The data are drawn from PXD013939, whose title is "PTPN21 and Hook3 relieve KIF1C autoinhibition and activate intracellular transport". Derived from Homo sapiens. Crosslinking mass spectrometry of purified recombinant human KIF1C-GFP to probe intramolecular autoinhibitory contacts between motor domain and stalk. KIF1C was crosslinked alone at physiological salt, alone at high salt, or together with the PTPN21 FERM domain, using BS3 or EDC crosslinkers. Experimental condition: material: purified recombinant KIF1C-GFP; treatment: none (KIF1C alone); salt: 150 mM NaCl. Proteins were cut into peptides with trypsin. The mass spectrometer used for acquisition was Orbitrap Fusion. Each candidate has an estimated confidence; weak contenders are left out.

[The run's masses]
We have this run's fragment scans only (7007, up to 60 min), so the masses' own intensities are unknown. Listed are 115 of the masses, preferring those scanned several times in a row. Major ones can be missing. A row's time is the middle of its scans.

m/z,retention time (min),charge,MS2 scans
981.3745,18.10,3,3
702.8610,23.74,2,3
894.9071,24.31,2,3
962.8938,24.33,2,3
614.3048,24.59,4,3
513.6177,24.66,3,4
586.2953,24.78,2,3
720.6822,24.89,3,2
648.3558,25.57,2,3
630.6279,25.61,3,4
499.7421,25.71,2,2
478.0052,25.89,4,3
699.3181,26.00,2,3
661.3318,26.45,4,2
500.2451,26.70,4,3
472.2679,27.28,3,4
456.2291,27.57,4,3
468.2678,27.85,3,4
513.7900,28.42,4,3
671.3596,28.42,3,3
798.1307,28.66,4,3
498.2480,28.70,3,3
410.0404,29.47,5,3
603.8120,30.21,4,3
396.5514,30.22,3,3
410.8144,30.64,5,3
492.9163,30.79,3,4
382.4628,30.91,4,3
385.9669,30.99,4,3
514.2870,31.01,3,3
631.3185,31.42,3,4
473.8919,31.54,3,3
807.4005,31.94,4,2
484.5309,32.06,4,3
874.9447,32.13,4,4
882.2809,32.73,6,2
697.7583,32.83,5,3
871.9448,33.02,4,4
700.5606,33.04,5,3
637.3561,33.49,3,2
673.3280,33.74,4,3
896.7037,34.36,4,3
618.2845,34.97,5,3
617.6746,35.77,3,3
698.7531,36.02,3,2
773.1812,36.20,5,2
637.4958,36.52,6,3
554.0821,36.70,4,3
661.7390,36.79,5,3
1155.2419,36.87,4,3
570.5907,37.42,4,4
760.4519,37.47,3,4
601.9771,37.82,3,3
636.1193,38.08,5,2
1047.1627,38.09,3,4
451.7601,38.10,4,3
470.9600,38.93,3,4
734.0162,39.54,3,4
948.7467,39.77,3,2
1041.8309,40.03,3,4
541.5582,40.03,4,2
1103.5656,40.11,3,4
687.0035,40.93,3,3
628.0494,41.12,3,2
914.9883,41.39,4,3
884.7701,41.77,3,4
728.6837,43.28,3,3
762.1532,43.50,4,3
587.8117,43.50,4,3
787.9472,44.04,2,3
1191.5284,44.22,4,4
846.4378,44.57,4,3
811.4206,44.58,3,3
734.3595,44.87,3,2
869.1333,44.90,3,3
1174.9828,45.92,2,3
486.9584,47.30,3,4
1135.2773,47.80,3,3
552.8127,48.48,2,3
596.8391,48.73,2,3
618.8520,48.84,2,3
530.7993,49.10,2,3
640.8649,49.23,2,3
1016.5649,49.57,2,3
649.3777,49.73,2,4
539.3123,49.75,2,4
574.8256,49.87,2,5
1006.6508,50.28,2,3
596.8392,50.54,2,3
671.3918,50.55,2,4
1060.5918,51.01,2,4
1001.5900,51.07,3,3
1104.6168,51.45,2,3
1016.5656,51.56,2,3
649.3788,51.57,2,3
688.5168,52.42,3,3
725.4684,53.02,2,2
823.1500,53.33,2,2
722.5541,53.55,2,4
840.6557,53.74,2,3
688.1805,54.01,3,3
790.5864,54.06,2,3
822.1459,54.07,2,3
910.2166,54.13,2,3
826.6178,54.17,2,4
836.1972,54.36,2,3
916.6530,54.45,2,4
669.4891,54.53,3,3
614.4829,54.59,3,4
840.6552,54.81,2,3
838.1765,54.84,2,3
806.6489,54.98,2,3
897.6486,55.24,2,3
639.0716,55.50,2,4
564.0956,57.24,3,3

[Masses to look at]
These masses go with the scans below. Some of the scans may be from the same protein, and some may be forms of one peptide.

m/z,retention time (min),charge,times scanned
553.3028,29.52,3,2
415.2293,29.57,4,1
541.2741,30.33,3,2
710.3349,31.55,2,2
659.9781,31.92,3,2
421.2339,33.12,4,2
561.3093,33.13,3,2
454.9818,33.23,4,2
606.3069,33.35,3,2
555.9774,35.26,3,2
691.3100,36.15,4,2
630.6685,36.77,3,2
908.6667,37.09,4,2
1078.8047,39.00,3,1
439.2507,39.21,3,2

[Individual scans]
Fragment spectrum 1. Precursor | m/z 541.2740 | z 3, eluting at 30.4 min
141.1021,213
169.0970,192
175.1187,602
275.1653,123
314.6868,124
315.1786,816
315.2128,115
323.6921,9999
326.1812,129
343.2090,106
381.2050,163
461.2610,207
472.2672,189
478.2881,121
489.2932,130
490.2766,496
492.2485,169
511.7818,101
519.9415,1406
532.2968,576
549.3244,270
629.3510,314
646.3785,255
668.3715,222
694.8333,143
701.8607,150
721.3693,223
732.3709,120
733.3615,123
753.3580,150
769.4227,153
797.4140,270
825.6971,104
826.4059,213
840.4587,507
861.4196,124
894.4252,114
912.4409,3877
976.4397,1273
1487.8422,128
Sequence: VSRLM(+15.99)EEDPAFRR - 99%
From: Kinesin-like protein KIF1C (KIF1C, O43896)
Fragment matches:
169.0970 b2-H2O
175.1187 y1
275.1653 y4++
315.1786 y5-NH3++
315.2128 a3
323.6921 y5++
326.1812 b3-NH3
343.2090 b3
381.2050 y6++
461.2610 y3-NH3
472.2672 internal PAFR
478.2881 y3
519.9415 precursor-CH4SO+++
532.2968 y4-NH3
549.3244 y4
629.3510 y5-NH3
646.3785 y5
668.3715 b6-CH4SO
732.3709 b6
753.3580 y12-NH3++
797.4140 b7-CH4SO
861.4196 b7
912.4409 b8-CH4SO
976.4397 b8

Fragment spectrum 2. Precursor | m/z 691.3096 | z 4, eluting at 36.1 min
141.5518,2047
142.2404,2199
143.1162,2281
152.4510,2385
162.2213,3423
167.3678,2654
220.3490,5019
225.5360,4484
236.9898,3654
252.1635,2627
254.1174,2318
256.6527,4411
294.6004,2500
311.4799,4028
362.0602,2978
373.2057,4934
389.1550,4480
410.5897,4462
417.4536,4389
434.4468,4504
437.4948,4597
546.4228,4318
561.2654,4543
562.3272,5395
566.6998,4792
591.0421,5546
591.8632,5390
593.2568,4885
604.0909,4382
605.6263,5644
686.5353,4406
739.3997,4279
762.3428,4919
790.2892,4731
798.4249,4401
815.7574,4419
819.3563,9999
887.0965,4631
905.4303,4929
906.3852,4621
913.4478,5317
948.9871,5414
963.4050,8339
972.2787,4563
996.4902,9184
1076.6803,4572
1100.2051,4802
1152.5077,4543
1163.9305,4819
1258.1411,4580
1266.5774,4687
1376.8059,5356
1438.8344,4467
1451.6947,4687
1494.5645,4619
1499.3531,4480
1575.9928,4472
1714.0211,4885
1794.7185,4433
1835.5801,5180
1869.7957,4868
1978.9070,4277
Sequence: AVARDVWDTVGEEEGGGAGSGGGSEEGAR - 90%
From: Kinesin-like protein KIF1C (KIF1C, O43896)
Fragment matches:
143.1162 a2
561.2654 y5
762.3428 y8
798.4249 b7
819.3563 y9
906.3852 y10
913.4478 b8
963.4050 y11
996.4902 b9-H2O

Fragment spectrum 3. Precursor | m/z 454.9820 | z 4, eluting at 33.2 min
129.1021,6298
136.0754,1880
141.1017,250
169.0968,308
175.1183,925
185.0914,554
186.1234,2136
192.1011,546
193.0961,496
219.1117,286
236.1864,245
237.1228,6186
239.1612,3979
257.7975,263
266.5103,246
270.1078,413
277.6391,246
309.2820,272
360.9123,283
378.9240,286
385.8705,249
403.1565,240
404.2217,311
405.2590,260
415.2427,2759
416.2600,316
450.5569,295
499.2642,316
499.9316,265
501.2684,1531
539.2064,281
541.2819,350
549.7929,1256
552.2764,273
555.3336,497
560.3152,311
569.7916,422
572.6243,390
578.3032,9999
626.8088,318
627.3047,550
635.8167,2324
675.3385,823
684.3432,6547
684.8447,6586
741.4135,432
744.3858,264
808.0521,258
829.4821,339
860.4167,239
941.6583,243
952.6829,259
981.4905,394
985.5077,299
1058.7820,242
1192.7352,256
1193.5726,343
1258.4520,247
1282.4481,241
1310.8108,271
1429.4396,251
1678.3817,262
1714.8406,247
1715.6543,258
Sequence: TYGKPDGPGDAWRAVAR - 99%
From: Kinesin-like protein KIF1C (KIF1C, O43896)
Fragment matches:
136.0754 Y immonium
175.1183 y1
186.1234 internal GK
237.1228 a2
270.1078 internal PDG
385.8705 y11+++
415.2427 y7++
416.2600 y4
499.2642 y14+++
501.2684 y9++
539.2064 internal PDGPGD
541.2819 y10-NH3++
549.7929 y10++
555.3336 y5-NH3
569.7916 y11-NH3++
572.6243 y16+++
578.3032 y11++
626.8088 y12-H2O++
627.3047 y12-NH3++
635.8167 y12++
675.3385 y13-H2O++
684.3432 y13++
684.8447 y13++ 13C
741.4135 y6-NH3
829.4821 y7

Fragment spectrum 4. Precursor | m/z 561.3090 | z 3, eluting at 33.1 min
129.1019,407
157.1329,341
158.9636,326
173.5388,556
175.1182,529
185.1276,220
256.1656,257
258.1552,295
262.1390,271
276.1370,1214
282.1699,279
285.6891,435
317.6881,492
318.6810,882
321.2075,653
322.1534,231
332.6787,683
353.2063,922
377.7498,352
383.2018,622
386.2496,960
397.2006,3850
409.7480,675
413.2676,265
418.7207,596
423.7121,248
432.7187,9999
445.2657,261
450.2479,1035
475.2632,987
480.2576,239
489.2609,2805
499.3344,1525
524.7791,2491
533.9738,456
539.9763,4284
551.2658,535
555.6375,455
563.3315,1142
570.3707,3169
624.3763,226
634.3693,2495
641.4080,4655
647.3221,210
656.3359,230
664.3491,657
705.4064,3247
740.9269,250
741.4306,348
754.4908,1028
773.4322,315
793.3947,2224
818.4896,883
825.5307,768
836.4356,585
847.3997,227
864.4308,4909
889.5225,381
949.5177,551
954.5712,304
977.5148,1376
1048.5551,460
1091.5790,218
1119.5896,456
Sequence: HGRAEIEALAALKM(+15.99)R - 99%
From: Kinesin-like protein KIF1C (KIF1C, O43896)
Fragment matches:
157.1329 internal AL-CO
175.1182 y1
185.1276 internal AL
256.1656 internal ALA
258.1552 y2-CH4SO
276.1370 b5++
282.1699 y4++
285.6891 y5-CH4SO++
317.6881 y5++
321.2075 y6-CH4SO++
322.1534 y2
332.6787 b6++
353.2063 y6++
377.7498 y7-CH4SO++
386.2496 y3-CH4SO
397.2006 b7++
409.7480 y7++
413.2676 y8-CH4SO++
423.7121 b8-H2O++
432.7187 b8++
445.2657 y8++
450.2479 y3
480.2576 b9-H2O++
489.2609 b9++
499.3344 y4-CH4SO
524.7791 b10++
539.9763 precursor-CH4SO+++
551.2658 b5
555.6375 precursor-NH3+++
563.3315 y4
570.3707 y5-CH4SO
634.3693 y5
641.4080 y6-CH4SO
647.3221 b6-NH3
664.3491 b6
705.4064 y6
754.4908 y7-CH4SO
793.3947 b7
818.4896 y7
825.5307 y8-CH4SO
836.4356 a8
847.3997 b8-NH3
864.4308 b8
889.5225 y8
949.5177 a9
954.5712 y9-CH4SO
977.5148 b9
1048.5551 b10
1119.5896 b11

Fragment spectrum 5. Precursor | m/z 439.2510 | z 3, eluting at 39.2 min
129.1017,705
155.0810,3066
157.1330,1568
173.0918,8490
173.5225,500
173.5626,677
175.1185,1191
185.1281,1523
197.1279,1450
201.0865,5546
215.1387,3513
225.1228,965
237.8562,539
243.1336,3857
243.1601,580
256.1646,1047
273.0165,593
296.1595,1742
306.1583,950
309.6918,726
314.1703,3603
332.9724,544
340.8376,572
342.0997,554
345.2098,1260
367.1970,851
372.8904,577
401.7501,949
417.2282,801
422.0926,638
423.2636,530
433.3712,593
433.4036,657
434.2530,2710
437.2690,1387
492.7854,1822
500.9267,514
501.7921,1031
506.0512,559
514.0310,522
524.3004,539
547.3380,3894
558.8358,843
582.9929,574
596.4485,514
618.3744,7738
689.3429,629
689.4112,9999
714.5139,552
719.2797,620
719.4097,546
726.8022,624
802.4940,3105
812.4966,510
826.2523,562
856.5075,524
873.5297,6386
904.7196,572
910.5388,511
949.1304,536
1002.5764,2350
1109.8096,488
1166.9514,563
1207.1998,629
Sequence: AEIEALAALKMR - 99%
From: Kinesin-like protein KIF1C (KIF1C, O43896)
Fragment matches:
157.1330 internal AL-CO
173.0918 a2
175.1185 y1
185.1281 internal AL
201.0865 b2
215.1387 internal EI-CO
225.1228 internal EI-H2O
243.1336 internal EI
256.1646 internal ALA
296.1595 b3-H2O
306.1583 y2
309.6918 y5++
314.1703 b3
345.2098 y6++
401.7501 y7++
417.2282 y3-NH3
434.2530 y3
437.2690 y8++
492.7854 y9-H2O++
501.7921 y9++
547.3380 y4
618.3744 y5
689.4112 y6
802.4940 y7
856.5075 y8-NH3
873.5297 y8
1002.5764 y9

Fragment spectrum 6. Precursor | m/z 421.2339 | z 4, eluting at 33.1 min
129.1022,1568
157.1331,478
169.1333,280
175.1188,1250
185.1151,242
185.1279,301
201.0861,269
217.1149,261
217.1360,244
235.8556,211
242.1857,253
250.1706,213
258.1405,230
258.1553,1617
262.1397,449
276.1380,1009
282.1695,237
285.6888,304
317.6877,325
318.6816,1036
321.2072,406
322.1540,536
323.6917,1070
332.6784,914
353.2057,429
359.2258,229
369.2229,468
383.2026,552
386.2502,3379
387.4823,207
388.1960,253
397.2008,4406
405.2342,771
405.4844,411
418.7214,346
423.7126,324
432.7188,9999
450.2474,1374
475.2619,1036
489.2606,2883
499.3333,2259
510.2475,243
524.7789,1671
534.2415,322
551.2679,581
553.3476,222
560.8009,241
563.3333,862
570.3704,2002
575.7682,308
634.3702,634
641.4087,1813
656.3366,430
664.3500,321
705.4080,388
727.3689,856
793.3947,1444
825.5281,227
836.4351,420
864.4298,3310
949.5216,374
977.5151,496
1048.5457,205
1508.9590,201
The same neutral mass as scan 4, at another charge and at about the same time. Recurring here: scan 4's y2, y3, y4, y4++, y5, y5++, y6 and y6++.
Sequence: HGRAEIEALAALKM(+15.99)R - 99%
From: Kinesin-like protein KIF1C (KIF1C, O43896)
Fragment matches:
157.1331 internal AL-CO
175.1188 y1
185.1279 internal AL
201.0861 internal AE
217.1149 y3-NH3++
242.1857 internal LK
250.1706 y4-CH4SO++
258.1553 y2-CH4SO
276.1380 b5++
282.1695 y4++
285.6888 y5-CH4SO++
317.6877 y5++
321.2072 y6-CH4SO++
322.1540 y2
332.6784 b6++
353.2057 y6++
386.2502 y3-CH4SO
388.1960 b7-H2O++
397.2008 b7++
405.2342 precursor-CH4SO++++
405.4844 precursor-CH4SO++++ 13C
423.7126 b8-H2O++
432.7188 b8++
450.2474 y3
489.2606 b9++
499.3333 y4-CH4SO
524.7789 b10++
534.2415 b5-NH3
551.2679 b5
563.3333 y4
570.3704 y5-CH4SO
634.3702 y5
641.4087 y6-CH4SO
664.3500 b6
705.4080 y6
793.3947 b7
825.5281 y8-CH4SO
836.4351 a8
864.4298 b8
949.5216 a9
977.5151 b9
1048.5457 b10

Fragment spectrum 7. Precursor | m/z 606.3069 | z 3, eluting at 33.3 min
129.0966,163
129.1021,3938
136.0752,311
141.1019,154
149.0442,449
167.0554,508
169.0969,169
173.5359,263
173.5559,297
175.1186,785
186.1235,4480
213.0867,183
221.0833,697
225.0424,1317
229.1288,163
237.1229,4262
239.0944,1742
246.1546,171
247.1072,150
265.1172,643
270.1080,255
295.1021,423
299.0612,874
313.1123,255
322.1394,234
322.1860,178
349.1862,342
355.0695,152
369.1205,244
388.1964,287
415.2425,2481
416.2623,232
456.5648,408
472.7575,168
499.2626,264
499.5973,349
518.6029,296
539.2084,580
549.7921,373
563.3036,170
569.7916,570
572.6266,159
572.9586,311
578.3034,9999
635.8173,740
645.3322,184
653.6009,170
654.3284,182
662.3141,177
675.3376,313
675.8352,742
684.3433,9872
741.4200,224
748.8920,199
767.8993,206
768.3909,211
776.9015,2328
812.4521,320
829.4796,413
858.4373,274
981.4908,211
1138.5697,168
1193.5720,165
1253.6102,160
The same neutral mass as scan 3, in a different charge state and at about the same time. Shared peaks include that scan's y7, y7++, y10++, y11++, y12++, y13++, y14+++ and y16+++.
Sequence: TYGKPDGPGDAWRAVAR - 99%
From: Kinesin-like protein KIF1C (KIF1C, O43896)
Fragment matches:
136.0752 Y immonium
175.1186 y1
186.1235 internal GK
213.0867 internal PD
229.1288 y2-NH3
237.1229 a2
246.1546 y2
247.1072 b2-H2O
265.1172 b2
270.1080 internal PDG
322.1394 b3
349.1862 internal YGK
415.2425 y7++
416.2623 y4
472.7575 y8++
499.2626 y14+++
499.5973 y14+++ 13C
539.2084 internal PDGPGD
549.7921 y10++
569.7916 y11-NH3++
572.6266 y16+++
572.9586 y16+++ 13C
578.3034 y11++
635.8173 y12++
662.3141 b6
675.3376 y13-H2O++
675.8352 y13-NH3++
684.3433 y13++
741.4200 y6-NH3
767.8993 y15-H2O++
768.3909 y15-NH3++
776.9015 y15++
812.4521 y7-NH3
829.4796 y7
858.4373 y16++
1138.5697 y11-NH3
1253.6102 y12-NH3

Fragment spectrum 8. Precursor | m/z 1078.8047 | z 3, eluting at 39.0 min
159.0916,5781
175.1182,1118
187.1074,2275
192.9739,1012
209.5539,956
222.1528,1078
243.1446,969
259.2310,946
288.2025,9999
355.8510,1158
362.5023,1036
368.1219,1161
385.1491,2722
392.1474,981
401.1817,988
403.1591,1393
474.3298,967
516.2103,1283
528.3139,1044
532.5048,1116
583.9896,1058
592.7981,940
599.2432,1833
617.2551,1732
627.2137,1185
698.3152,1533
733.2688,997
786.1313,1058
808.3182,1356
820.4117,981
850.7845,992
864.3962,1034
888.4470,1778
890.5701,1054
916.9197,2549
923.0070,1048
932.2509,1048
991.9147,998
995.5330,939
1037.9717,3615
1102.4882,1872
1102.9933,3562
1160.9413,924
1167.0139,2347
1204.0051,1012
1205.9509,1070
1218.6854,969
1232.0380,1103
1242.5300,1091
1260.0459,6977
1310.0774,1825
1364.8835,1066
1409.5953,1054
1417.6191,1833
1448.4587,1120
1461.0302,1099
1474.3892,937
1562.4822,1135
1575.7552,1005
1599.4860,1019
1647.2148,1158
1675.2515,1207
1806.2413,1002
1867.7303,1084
Sequence: DVWDTVGEEEGGGAGSGGGSEEGARGAEVEDLR - 90%
From: Kinesin-like protein KIF1C (KIF1C, O43896)
Fragment matches:
159.0916 W immonium
175.1182 y1
187.1074 a2
288.2025 y2
385.1491 internal WDT-H2O
401.1817 b3
403.1591 internal WDT
516.2103 b4
599.2432 b5-H2O
617.2551 b5
698.3152 b6-H2O
888.4470 y8
916.9197 y19++
1037.9717 y23++
1102.4882 y24++
1102.9933 y24++ 13C
1167.0139 y25++
1260.0459 y27++
1417.6191 y30++

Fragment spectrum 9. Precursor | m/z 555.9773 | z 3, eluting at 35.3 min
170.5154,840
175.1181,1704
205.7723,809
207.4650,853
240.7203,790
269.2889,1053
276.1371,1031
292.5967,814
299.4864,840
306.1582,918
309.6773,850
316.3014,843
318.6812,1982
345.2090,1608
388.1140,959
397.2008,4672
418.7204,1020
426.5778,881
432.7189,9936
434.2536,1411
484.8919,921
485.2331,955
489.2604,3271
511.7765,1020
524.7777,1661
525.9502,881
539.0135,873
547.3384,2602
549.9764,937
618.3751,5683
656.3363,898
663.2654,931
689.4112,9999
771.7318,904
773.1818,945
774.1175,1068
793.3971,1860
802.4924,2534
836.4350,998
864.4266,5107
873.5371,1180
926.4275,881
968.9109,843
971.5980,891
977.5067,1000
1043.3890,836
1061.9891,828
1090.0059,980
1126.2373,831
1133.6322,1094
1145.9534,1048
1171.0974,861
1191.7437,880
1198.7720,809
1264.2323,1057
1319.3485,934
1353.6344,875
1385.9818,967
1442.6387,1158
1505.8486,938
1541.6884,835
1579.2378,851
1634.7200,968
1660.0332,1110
Compared with scan 4, this peptide measures about 16.00 Da lighter. Recurring here: scan 4's b7, b7++, b8, b8++, b9, b9++, b10++ and y1. Shifted by that mass: that scan's y2 to 306.1582, y3 to 434.2536, y4 to 547.3384, y5 to 618.3751, y6 to 689.4112.
Sequence: HGRAEIEALAALKMR - 99%
From: Kinesin-like protein KIF1C (KIF1C, O43896)
Fragment matches:
175.1181 y1
276.1371 b5++
306.1582 y2
345.2090 y6++
397.2008 b7++
432.7189 b8++
434.2536 y3
489.2604 b9++
524.7777 b10++
547.3384 y4
549.9764 precursor-H2O+++
618.3751 y5
689.4112 y6
793.3971 b7
802.4924 y7
836.4350 a8
864.4266 b8
873.5371 y8
977.5067 b9

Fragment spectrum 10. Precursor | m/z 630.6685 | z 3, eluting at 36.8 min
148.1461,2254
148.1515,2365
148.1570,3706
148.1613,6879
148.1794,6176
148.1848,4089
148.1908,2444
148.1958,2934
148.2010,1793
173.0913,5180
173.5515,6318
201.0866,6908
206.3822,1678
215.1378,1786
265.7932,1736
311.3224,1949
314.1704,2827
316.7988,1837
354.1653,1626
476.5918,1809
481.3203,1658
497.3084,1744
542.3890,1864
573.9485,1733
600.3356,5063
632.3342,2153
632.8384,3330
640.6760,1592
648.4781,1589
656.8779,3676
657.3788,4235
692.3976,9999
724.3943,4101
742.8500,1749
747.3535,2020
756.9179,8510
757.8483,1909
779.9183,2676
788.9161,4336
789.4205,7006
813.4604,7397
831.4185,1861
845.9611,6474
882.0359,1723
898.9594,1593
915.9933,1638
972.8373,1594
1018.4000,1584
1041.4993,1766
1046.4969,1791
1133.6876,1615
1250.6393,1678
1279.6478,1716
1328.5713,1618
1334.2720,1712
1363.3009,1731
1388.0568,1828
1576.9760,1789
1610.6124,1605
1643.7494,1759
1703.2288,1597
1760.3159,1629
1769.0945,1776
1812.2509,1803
Relative to scan 5, the neutral mass is about 574.25 Da heavier. The peaks in common include scan 5's b2 and b3. Moved by the same mass, divided by the ion's charge: that scan's y6++ to 632.3342 (y10++ here), y8++ to 724.3943 (y12++ here), y9++ to 788.9161 (y13++ here).
Sequence: AEIEALAALKM(+15.99)RELC(+57.02)R - 90%
From: Kinesin-like protein KIF1C (KIF1C, O43896)
Fragment matches:
173.0913 a2
201.0866 b2
314.1704 b3
600.3356 y10-CH4SO++
632.3342 y10++
632.8384 y10++ 13C
692.3976 y12-CH4SO++
724.3943 y12++
756.9179 y13-CH4SO++
779.9183 y13-H2O++
788.9161 y13++
789.4205 y13++ 13C

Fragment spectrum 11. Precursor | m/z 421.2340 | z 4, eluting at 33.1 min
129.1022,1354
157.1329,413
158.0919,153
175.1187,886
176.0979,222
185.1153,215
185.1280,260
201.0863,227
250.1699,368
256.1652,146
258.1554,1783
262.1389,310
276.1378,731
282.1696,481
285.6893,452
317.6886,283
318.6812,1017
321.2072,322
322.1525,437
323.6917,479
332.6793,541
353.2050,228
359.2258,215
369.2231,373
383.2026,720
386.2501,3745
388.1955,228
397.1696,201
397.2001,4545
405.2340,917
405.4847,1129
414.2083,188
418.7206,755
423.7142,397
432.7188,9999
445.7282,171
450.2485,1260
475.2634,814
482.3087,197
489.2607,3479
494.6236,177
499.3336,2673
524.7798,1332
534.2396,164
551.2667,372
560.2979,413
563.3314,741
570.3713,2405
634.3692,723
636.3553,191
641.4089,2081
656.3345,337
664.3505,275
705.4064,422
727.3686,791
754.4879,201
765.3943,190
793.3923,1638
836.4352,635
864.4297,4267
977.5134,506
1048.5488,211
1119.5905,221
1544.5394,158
The same precursor as scan 6 and at about the same time. The peaks in common include that scan's y2, y3, y4, y4++, y5, y5++, y6 and y6++.
Sequence: HGRAEIEALAALKM(+15.99)R - 99%
From: Kinesin-like protein KIF1C (KIF1C, O43896)
Fragment matches:
157.1329 internal AL-CO
158.0919 y1-NH3
175.1187 y1
176.0979 b3++
185.1280 internal AL
201.0863 internal AE
250.1699 y4-CH4SO++
256.1652 internal ALA
258.1554 y2-CH4SO
276.1378 b5++
282.1696 y4++
285.6893 y5-CH4SO++
317.6886 y5++
321.2072 y6-CH4SO++
322.1525 y2
332.6793 b6++
353.2050 y6++
386.2501 y3-CH4SO
388.1955 b7-H2O++
397.2001 b7++
405.2340 precursor-CH4SO++++
405.4847 precursor-CH4SO++++ 13C
414.2083 internal GRAE
423.7142 b8-H2O++
432.7188 b8++
450.2485 y3
489.2607 b9++
499.3336 y4-CH4SO
524.7798 b10++
534.2396 b5-NH3
551.2667 b5
560.2979 b11++
563.3314 y4
570.3713 y5-CH4SO
634.3692 y5
636.3553 a6
641.4089 y6-CH4SO
664.3505 b6
705.4064 y6
754.4879 y7-CH4SO
765.3943 a7
793.3923 b7
836.4352 a8
864.4297 b8
977.5134 b9
1048.5488 b10
1119.5905 b11

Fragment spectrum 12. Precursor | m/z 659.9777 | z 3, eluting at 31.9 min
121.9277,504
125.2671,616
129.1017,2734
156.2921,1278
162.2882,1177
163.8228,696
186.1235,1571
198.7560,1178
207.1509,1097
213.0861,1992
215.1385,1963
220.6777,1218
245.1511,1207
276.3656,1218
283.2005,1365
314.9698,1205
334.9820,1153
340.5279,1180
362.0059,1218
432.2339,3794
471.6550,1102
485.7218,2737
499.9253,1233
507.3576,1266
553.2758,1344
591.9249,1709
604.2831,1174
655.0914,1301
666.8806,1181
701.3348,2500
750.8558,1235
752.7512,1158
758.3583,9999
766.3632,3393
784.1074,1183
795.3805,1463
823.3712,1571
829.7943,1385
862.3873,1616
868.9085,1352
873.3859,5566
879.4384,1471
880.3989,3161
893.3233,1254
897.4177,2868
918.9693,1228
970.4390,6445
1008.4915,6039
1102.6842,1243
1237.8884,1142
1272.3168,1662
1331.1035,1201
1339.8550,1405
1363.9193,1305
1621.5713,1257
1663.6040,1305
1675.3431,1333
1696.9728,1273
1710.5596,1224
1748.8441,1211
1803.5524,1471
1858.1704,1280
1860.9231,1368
Sequence: ELC(+57.02)RTYGKPDGPGDAWR - 99%
From: Kinesin-like protein KIF1C (KIF1C, O43896)
Fragment matches:
186.1235 internal GK
213.0861 internal PD
215.1385 a2
432.2339 y3
485.7218 y9++
553.2758 b9++
604.2831 y5
701.3348 y6
758.3583 y7
795.3805 a6
823.3712 b6
862.3873 b7-H2O
873.3859 y8
880.3989 b7
970.4390 y9
1008.4915 b8

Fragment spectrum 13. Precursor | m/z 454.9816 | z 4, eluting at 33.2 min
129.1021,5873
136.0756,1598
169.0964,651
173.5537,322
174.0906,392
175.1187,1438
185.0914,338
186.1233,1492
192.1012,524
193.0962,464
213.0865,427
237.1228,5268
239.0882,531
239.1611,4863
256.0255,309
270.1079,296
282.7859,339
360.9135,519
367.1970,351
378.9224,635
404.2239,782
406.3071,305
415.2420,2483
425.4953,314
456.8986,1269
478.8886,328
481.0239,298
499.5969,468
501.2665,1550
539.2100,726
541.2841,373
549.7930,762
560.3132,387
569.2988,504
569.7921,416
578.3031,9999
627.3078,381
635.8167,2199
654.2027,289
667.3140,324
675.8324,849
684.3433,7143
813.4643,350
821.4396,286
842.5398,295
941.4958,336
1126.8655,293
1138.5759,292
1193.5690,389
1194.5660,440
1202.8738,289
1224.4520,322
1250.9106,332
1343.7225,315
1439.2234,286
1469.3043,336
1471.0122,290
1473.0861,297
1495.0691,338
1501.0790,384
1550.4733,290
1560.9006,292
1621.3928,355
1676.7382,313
The same neutral mass as scan 7, at another charge and at about the same time. Recurring here: scan 7's y1, y7++, y10++, y11++, y12++ and y13++.
Sequence: TYGKPDGPGDAWRAVAR - 90%
From: Kinesin-like protein KIF1C (KIF1C, O43896)
Fragment matches:
136.0756 Y immonium
175.1187 y1
185.0914 internal PD-CO
186.1233 internal GK
213.0865 internal PD
237.1228 a2
270.1079 internal PDG
415.2420 y7++
501.2665 y9++
539.2100 internal PDGPGD
541.2841 y10-NH3++
549.7930 y10++
569.2988 y11-H2O++
569.7921 y11-NH3++
578.3031 y11++
627.3078 y12-NH3++
635.8167 y12++
675.8324 y13-NH3++
684.3433 y13++
1138.5759 y11-NH3

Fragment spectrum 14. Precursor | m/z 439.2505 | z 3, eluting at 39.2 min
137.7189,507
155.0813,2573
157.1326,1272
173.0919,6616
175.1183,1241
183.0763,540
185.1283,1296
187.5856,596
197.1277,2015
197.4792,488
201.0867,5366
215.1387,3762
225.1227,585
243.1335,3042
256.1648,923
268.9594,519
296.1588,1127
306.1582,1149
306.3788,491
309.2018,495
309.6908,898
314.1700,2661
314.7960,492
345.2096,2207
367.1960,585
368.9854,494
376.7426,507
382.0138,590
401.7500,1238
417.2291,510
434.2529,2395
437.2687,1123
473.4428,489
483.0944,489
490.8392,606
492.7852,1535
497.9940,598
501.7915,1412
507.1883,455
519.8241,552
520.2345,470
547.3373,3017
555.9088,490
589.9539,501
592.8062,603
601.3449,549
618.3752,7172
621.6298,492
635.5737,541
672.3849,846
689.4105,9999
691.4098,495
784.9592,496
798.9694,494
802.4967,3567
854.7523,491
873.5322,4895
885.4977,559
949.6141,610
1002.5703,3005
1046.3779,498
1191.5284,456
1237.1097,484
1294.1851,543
The same precursor as scan 5 and at about the same time. Shared peaks include that scan's y6, y6++, y7, y7++, y8, y8++, y9 and y9++.
Sequence: AEIEALAALKMR - 99%
From: Kinesin-like protein KIF1C (KIF1C, O43896)
Fragment matches:
157.1326 internal AL-CO
173.0919 a2
175.1183 y1
183.0763 b2-H2O
185.1283 internal AL
201.0867 b2
215.1387 internal EI-CO
225.1227 internal EI-H2O
243.1335 internal EI
256.1648 internal ALA
296.1588 b3-H2O
306.1582 y2
309.6908 y5++
314.1700 b3
345.2096 y6++
401.7500 y7++
417.2291 y3-NH3
434.2529 y3
437.2687 y8++
492.7852 y9-H2O++
501.7915 y9++
547.3373 y4
601.3449 y5-NH3
618.3752 y5
672.3849 y6-NH3
689.4105 y6
802.4967 y7
873.5322 y8
1002.5703 y9

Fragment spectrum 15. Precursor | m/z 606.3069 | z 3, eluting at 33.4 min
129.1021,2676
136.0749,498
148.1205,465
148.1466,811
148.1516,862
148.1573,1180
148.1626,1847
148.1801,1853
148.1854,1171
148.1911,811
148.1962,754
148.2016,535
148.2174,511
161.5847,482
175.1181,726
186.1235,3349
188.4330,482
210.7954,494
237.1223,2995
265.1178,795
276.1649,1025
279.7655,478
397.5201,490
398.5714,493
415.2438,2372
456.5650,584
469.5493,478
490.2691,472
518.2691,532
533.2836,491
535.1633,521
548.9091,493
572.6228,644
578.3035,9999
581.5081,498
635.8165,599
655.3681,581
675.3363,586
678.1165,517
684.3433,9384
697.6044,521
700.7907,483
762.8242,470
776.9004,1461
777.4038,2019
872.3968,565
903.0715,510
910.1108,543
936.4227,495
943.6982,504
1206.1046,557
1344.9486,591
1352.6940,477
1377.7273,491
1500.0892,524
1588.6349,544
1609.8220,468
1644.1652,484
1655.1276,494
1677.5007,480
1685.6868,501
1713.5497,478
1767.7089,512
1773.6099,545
Same precursor as scan 7 and at about the same time. The peaks in common include that scan's b2, y1, y7++, y11++, y12++, y13++, y15++ and y16+++.
Sequence: TYGKPDGPGDAWRAVAR - 90%
From: Kinesin-like protein KIF1C (KIF1C, O43896)
Fragment matches:
136.0749 Y immonium
175.1181 y1
186.1235 internal GK
237.1223 a2
265.1178 b2
415.2438 y7++
518.2691 y15+++
572.6228 y16+++
578.3035 y11++
635.8165 y12++
675.3363 y13-H2O++
684.3433 y13++
776.9004 y15++
777.4038 y15++ 13C

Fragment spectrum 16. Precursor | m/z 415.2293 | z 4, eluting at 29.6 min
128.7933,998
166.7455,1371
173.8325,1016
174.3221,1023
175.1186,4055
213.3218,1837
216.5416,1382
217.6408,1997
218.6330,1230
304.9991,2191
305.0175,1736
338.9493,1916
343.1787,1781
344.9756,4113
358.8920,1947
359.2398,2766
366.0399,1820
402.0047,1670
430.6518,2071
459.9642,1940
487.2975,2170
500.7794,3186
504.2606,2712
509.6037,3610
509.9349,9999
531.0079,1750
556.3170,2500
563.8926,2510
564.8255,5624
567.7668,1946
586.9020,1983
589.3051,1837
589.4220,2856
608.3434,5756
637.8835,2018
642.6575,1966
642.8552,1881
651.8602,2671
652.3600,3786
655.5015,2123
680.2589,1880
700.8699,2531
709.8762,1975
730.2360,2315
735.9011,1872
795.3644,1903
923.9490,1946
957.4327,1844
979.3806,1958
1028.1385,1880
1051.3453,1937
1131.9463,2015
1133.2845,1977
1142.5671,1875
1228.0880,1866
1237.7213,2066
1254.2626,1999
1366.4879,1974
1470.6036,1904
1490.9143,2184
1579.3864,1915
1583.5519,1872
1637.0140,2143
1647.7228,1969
Sequence: LQNSSKDRELQALR - 99%
From: Kinesin-like protein KIF1C (KIF1C, O43896)
Fragment matches:
175.1186 y1
359.2398 y3
487.2975 y4
500.7794 y8++
556.3170 y9-NH3++
564.8255 y9++
608.3434 y10++
642.8552 y11-H2O++
651.8602 y11++
652.3600 y11++ 13C

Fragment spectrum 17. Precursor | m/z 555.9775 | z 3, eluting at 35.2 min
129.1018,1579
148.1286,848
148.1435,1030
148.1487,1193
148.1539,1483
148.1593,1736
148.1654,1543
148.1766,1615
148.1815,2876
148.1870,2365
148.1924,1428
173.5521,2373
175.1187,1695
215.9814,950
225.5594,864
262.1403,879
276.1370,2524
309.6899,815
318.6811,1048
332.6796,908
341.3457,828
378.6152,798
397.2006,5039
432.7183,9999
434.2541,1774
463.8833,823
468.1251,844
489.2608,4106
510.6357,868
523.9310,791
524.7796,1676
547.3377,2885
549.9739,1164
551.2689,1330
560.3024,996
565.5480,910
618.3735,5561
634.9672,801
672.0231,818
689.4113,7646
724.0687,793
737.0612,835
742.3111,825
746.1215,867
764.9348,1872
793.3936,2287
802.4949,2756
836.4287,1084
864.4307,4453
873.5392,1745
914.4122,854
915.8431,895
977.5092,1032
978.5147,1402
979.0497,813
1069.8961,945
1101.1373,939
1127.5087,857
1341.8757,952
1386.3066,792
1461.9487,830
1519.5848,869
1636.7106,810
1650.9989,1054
The same precursor as scan 9 and at about the same time. The peaks in common include that scan's b10++, y1, y3, y4, y5, y6, y7 and y8.
Sequence: HGRAEIEALAALKMR - 99%
From: Kinesin-like protein KIF1C (KIF1C, O43896)
Fragment matches:
175.1187 y1
276.1370 b5++
309.6899 y5++
332.6796 b6++
397.2006 b7++
432.7183 b8++
434.2541 y3
489.2608 b9++
524.7796 b10++
547.3377 y4
549.9739 precursor-H2O+++
551.2689 b5
560.3024 b11++
618.3735 y5
689.4113 y6
764.9348 y14++
793.3936 b7
802.4949 y7
864.4307 b8
873.5392 y8
977.5092 b9

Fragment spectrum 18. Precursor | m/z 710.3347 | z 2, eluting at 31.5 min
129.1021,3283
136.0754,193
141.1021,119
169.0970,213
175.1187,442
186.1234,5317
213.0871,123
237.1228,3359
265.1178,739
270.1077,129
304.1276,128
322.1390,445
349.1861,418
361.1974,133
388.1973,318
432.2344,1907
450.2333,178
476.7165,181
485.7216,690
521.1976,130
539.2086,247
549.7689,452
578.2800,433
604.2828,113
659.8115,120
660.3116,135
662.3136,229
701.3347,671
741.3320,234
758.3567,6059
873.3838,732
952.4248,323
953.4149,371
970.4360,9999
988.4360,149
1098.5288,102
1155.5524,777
Against scan 7, this peptide measures about 397.24 Da lighter. Recurring here: that scan's b2, b3, b6 and y1. Moved by the same mass, divided by the ion's charge: that scan's y7 to 432.2344 (y3 here), y13++ to 485.7216 (y9++ here), y15++ to 578.2800 (y11++ here), y16++ to 659.8115 (y12++ here).
Sequence: TYGKPDGPGDAWR - 99%
From: Kinesin-like protein KIF1C (KIF1C, O43896)
Fragment matches:
136.0754 Y immonium
175.1187 y1
186.1234 internal GK
213.0871 internal PD
237.1228 a2
265.1178 b2
270.1077 internal PDG
304.1276 b3-H2O
322.1390 b3
349.1861 internal YGK
361.1974 y2
432.2344 y3
450.2333 b4
476.7165 y9-H2O++
485.7216 y9++
539.2086 internal PDGPGD
549.7689 y10++
578.2800 y11++
604.2828 y5
659.8115 y12++
660.3116 y12++ 13C
662.3136 b6
701.3347 y6
741.3320 y7-NH3
758.3567 y7
873.3838 y8
952.4248 y9-H2O
953.4149 y9-NH3
970.4360 y9
988.4360 b10
1098.5288 y10
1155.5524 y11

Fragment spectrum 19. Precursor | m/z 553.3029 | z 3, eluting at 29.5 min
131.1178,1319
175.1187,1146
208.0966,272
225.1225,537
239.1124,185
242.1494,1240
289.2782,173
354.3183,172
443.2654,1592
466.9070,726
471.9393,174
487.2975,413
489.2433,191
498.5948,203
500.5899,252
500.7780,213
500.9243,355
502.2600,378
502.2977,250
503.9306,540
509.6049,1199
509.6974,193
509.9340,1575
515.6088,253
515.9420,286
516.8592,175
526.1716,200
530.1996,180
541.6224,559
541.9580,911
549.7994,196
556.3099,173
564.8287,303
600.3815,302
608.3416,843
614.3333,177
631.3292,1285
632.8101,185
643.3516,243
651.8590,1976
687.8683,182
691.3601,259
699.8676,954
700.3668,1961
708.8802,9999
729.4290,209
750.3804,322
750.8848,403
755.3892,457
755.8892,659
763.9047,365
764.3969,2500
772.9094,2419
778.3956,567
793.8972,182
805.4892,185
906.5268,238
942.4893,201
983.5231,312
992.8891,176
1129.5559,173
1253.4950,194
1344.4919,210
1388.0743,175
Same neutral mass as scan 16, at another charge and at about the same time. The peaks in common include that scan's y1, y4, y8++, y9++, y10++ and y11++.
Sequence: LQNSSKDRELQALR - 99%
From: Kinesin-like protein KIF1C (KIF1C, O43896)
Fragment matches:
175.1187 y1
225.1225 b2-NH3
242.1494 b2
443.2654 y7++
487.2975 y4
500.7780 y8++
515.6088 y13+++
515.9420 y13+++ 13C
556.3099 y9-NH3++
564.8287 y9++
600.3815 y5
608.3416 y10++
643.3516 y11-NH3++
651.8590 y11++
700.3668 y12-NH3++
708.8802 y12++
729.4290 y6
763.9047 y13-H2O++
764.3969 y13-NH3++
772.9094 y13++
983.5231 y8-NH3

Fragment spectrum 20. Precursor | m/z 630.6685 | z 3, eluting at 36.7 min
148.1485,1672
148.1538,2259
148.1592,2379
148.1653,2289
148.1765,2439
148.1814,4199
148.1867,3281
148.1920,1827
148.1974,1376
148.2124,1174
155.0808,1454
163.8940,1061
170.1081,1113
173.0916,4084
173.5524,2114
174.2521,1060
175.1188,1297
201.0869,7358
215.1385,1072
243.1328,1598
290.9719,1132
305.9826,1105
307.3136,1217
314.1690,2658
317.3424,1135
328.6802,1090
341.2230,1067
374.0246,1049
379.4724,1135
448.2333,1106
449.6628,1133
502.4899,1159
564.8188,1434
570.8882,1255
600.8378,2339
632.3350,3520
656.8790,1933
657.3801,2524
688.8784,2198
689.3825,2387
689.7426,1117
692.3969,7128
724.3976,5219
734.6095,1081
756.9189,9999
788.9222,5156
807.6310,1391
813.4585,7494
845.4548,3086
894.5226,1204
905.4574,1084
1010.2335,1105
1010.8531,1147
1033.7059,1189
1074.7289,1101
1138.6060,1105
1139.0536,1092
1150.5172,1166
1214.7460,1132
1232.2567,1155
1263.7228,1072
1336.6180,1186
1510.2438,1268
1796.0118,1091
Same precursor as scan 10 and at about the same time. Recurring here: scan 10's b2, b3, y10++, y12++ and y13++.
Sequence: AEIEALAALKM(+15.99)RELC(+57.02)R - 90%
From: Kinesin-like protein KIF1C (KIF1C, O43896)
Fragment matches:
173.0916 a2
175.1188 y1
201.0869 b2
314.1690 b3
448.2333 y3
632.3350 y10++
656.8790 y11-CH4SO++
657.3801 y11-CH4SO++ 13C
688.8784 y11++
689.3825 y11++ 13C
692.3969 y12-CH4SO++
724.3976 y12++
756.9189 y13-CH4SO++
788.9222 y13++
813.4585 y14-CH4SO++
845.4548 y14++

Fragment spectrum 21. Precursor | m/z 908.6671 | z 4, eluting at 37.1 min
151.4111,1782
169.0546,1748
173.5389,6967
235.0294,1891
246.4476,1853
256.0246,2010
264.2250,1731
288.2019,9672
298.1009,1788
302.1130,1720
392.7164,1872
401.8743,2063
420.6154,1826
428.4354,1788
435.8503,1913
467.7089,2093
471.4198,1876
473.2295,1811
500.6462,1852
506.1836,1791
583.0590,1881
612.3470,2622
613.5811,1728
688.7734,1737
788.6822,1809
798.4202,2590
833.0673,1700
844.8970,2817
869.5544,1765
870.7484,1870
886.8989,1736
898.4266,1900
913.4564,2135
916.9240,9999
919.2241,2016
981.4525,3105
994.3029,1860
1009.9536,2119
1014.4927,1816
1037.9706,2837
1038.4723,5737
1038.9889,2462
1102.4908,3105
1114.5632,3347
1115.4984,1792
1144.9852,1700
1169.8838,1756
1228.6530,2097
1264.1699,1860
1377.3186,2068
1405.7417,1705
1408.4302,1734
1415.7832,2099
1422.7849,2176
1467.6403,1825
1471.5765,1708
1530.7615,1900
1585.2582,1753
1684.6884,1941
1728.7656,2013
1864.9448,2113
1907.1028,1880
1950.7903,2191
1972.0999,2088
Relative to scan 8, the neutral mass is about 397.25 Da heavier. Shared peaks include that scan's y2, y19++, y23++ and y24++. Shifted by that mass: that scan's b3 to 798.4202 (b7 here), b4 to 913.4564 (b8 here), b5 to 1014.4927 (b9 here).
Sequence: AVARDVWDTVGEEEGGGAGSGGGSEEGARGAEVEDLR - 90%
From: Kinesin-like protein KIF1C (KIF1C, O43896)
Fragment matches:
288.2019 y2
612.3470 b6
798.4202 b7
844.8970 y17++
913.4564 b8
916.9240 y19++
1014.4927 b9
1037.9706 y23++
1038.4723 y23++ 13C
1102.4908 y24++
1115.4984 b35+++
1728.7656 b17

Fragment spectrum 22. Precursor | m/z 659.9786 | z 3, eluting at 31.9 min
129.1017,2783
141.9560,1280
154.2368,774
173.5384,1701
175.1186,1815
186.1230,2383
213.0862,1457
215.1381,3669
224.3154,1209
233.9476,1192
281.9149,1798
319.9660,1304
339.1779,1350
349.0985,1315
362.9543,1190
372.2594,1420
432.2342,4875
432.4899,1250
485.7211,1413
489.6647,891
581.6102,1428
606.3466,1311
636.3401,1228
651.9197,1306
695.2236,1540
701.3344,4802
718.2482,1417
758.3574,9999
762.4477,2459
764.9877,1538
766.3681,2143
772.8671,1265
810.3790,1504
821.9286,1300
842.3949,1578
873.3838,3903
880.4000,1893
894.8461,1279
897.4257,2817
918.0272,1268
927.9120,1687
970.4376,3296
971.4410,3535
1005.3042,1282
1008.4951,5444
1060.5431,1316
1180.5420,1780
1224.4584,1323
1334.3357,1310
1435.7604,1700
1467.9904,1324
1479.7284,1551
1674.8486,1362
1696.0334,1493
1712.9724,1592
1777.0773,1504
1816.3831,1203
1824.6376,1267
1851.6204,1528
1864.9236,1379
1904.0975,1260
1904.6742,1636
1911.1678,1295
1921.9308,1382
The same precursor as scan 12 and at about the same time. Shared peaks include scan 12's b7, b8, y3, y6, y7, y8, y9 and y9++.
Sequence: ELC(+57.02)RTYGKPDGPGDAWR - 90%
From: Kinesin-like protein KIF1C (KIF1C, O43896)
Fragment matches:
175.1186 y1
215.1381 a2
432.2342 y3
485.7211 y9++
701.3344 y6
758.3574 y7
873.3838 y8
880.4000 b7
970.4376 y9
971.4410 y9 13C
1008.4951 b8

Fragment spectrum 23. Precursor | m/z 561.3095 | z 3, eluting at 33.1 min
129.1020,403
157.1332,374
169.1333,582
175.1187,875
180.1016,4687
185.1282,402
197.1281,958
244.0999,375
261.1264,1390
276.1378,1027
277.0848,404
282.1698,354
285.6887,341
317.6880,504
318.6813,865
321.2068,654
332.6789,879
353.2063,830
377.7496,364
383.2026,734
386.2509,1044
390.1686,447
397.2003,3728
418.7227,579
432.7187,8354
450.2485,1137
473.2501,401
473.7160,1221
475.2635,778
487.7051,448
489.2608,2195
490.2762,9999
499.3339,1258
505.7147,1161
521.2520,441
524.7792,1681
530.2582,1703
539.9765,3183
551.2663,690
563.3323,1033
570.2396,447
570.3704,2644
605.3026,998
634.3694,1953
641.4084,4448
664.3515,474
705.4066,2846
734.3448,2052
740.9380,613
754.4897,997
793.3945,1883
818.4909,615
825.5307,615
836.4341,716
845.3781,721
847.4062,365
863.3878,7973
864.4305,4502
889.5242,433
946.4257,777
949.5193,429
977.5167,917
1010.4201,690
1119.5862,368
Same neutral mass as scan 6, in a different charge state and at about the same time. Recurring here: that scan's y1, y3, y4, y4++, y5, y5++, y6 and y6++.
Sequence: HGRAEIEALAALKM(+15.99)R - 99%
From: Kinesin-like protein KIF1C (KIF1C, O43896)
Fragment matches:
175.1187 y1
276.1378 b5++
282.1698 y4++
285.6887 y5-CH4SO++
317.6880 y5++
321.2068 y6-CH4SO++
332.6789 b6++
353.2063 y6++
386.2509 y3-CH4SO
397.2003 b7++
432.7187 b8++
450.2485 y3
489.2608 b9++
499.3339 y4-CH4SO
524.7792 b10++
539.9765 precursor-CH4SO+++
551.2663 b5
563.3323 y4
570.3704 y5-CH4SO
634.3694 y5
641.4084 y6-CH4SO
664.3515 b6
705.4066 y6
754.4897 y7-CH4SO
793.3945 b7
818.4909 y7
825.5307 y8-CH4SO
836.4341 a8
847.4062 b8-NH3
864.4305 b8
889.5242 y8
949.5193 a9
977.5167 b9
1119.5862 b11

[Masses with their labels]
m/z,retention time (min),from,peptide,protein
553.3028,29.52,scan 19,LQNSSKDRELQALR,KIF1C
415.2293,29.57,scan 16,LQNSSKDRELQALR,KIF1C
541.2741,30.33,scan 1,VSRLM(+15.99)EEDPAFRR,KIF1C
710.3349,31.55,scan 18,TYGKPDGPGDAWR,KIF1C
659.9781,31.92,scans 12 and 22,ELC(+57.02)RTYGKPDGPGDAWR,KIF1C
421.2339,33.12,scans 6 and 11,HGRAEIEALAALKM(+15.99)R,KIF1C
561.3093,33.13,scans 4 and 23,HGRAEIEALAALKM(+15.99)R,KIF1C
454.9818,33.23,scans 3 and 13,TYGKPDGPGDAWRAVAR,KIF1C
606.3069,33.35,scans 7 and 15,TYGKPDGPGDAWRAVAR,KIF1C
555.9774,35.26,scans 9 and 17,HGRAEIEALAALKMR,KIF1C
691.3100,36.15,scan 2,AVARDVWDTVGEEEGGGAGSGGGSEEGAR,KIF1C
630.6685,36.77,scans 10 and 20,AEIEALAALKM(+15.99)RELC(+57.02)R,KIF1C
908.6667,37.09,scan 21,AVARDVWDTVGEEEGGGAGSGGGSEEGARGAEVEDLR,KIF1C
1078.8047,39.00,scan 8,DVWDTVGEEEGGGAGSGGGSEEGARGAEVEDLR,KIF1C
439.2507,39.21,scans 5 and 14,AEIEALAALKMR,KIF1C

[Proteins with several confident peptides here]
- Scans 1, 2, 3, 4, 5, 6, 7, 8, 9, 10, 11, 12, 13, 14, 15, 16, 17, 18, 19, 20, 21, 22 and 23: 11 peptides of Kinesin-like protein KIF1C (KIF1C, O43896). These scans cover residues 766-834, 849-862 and 924-936 of its 1103 residues.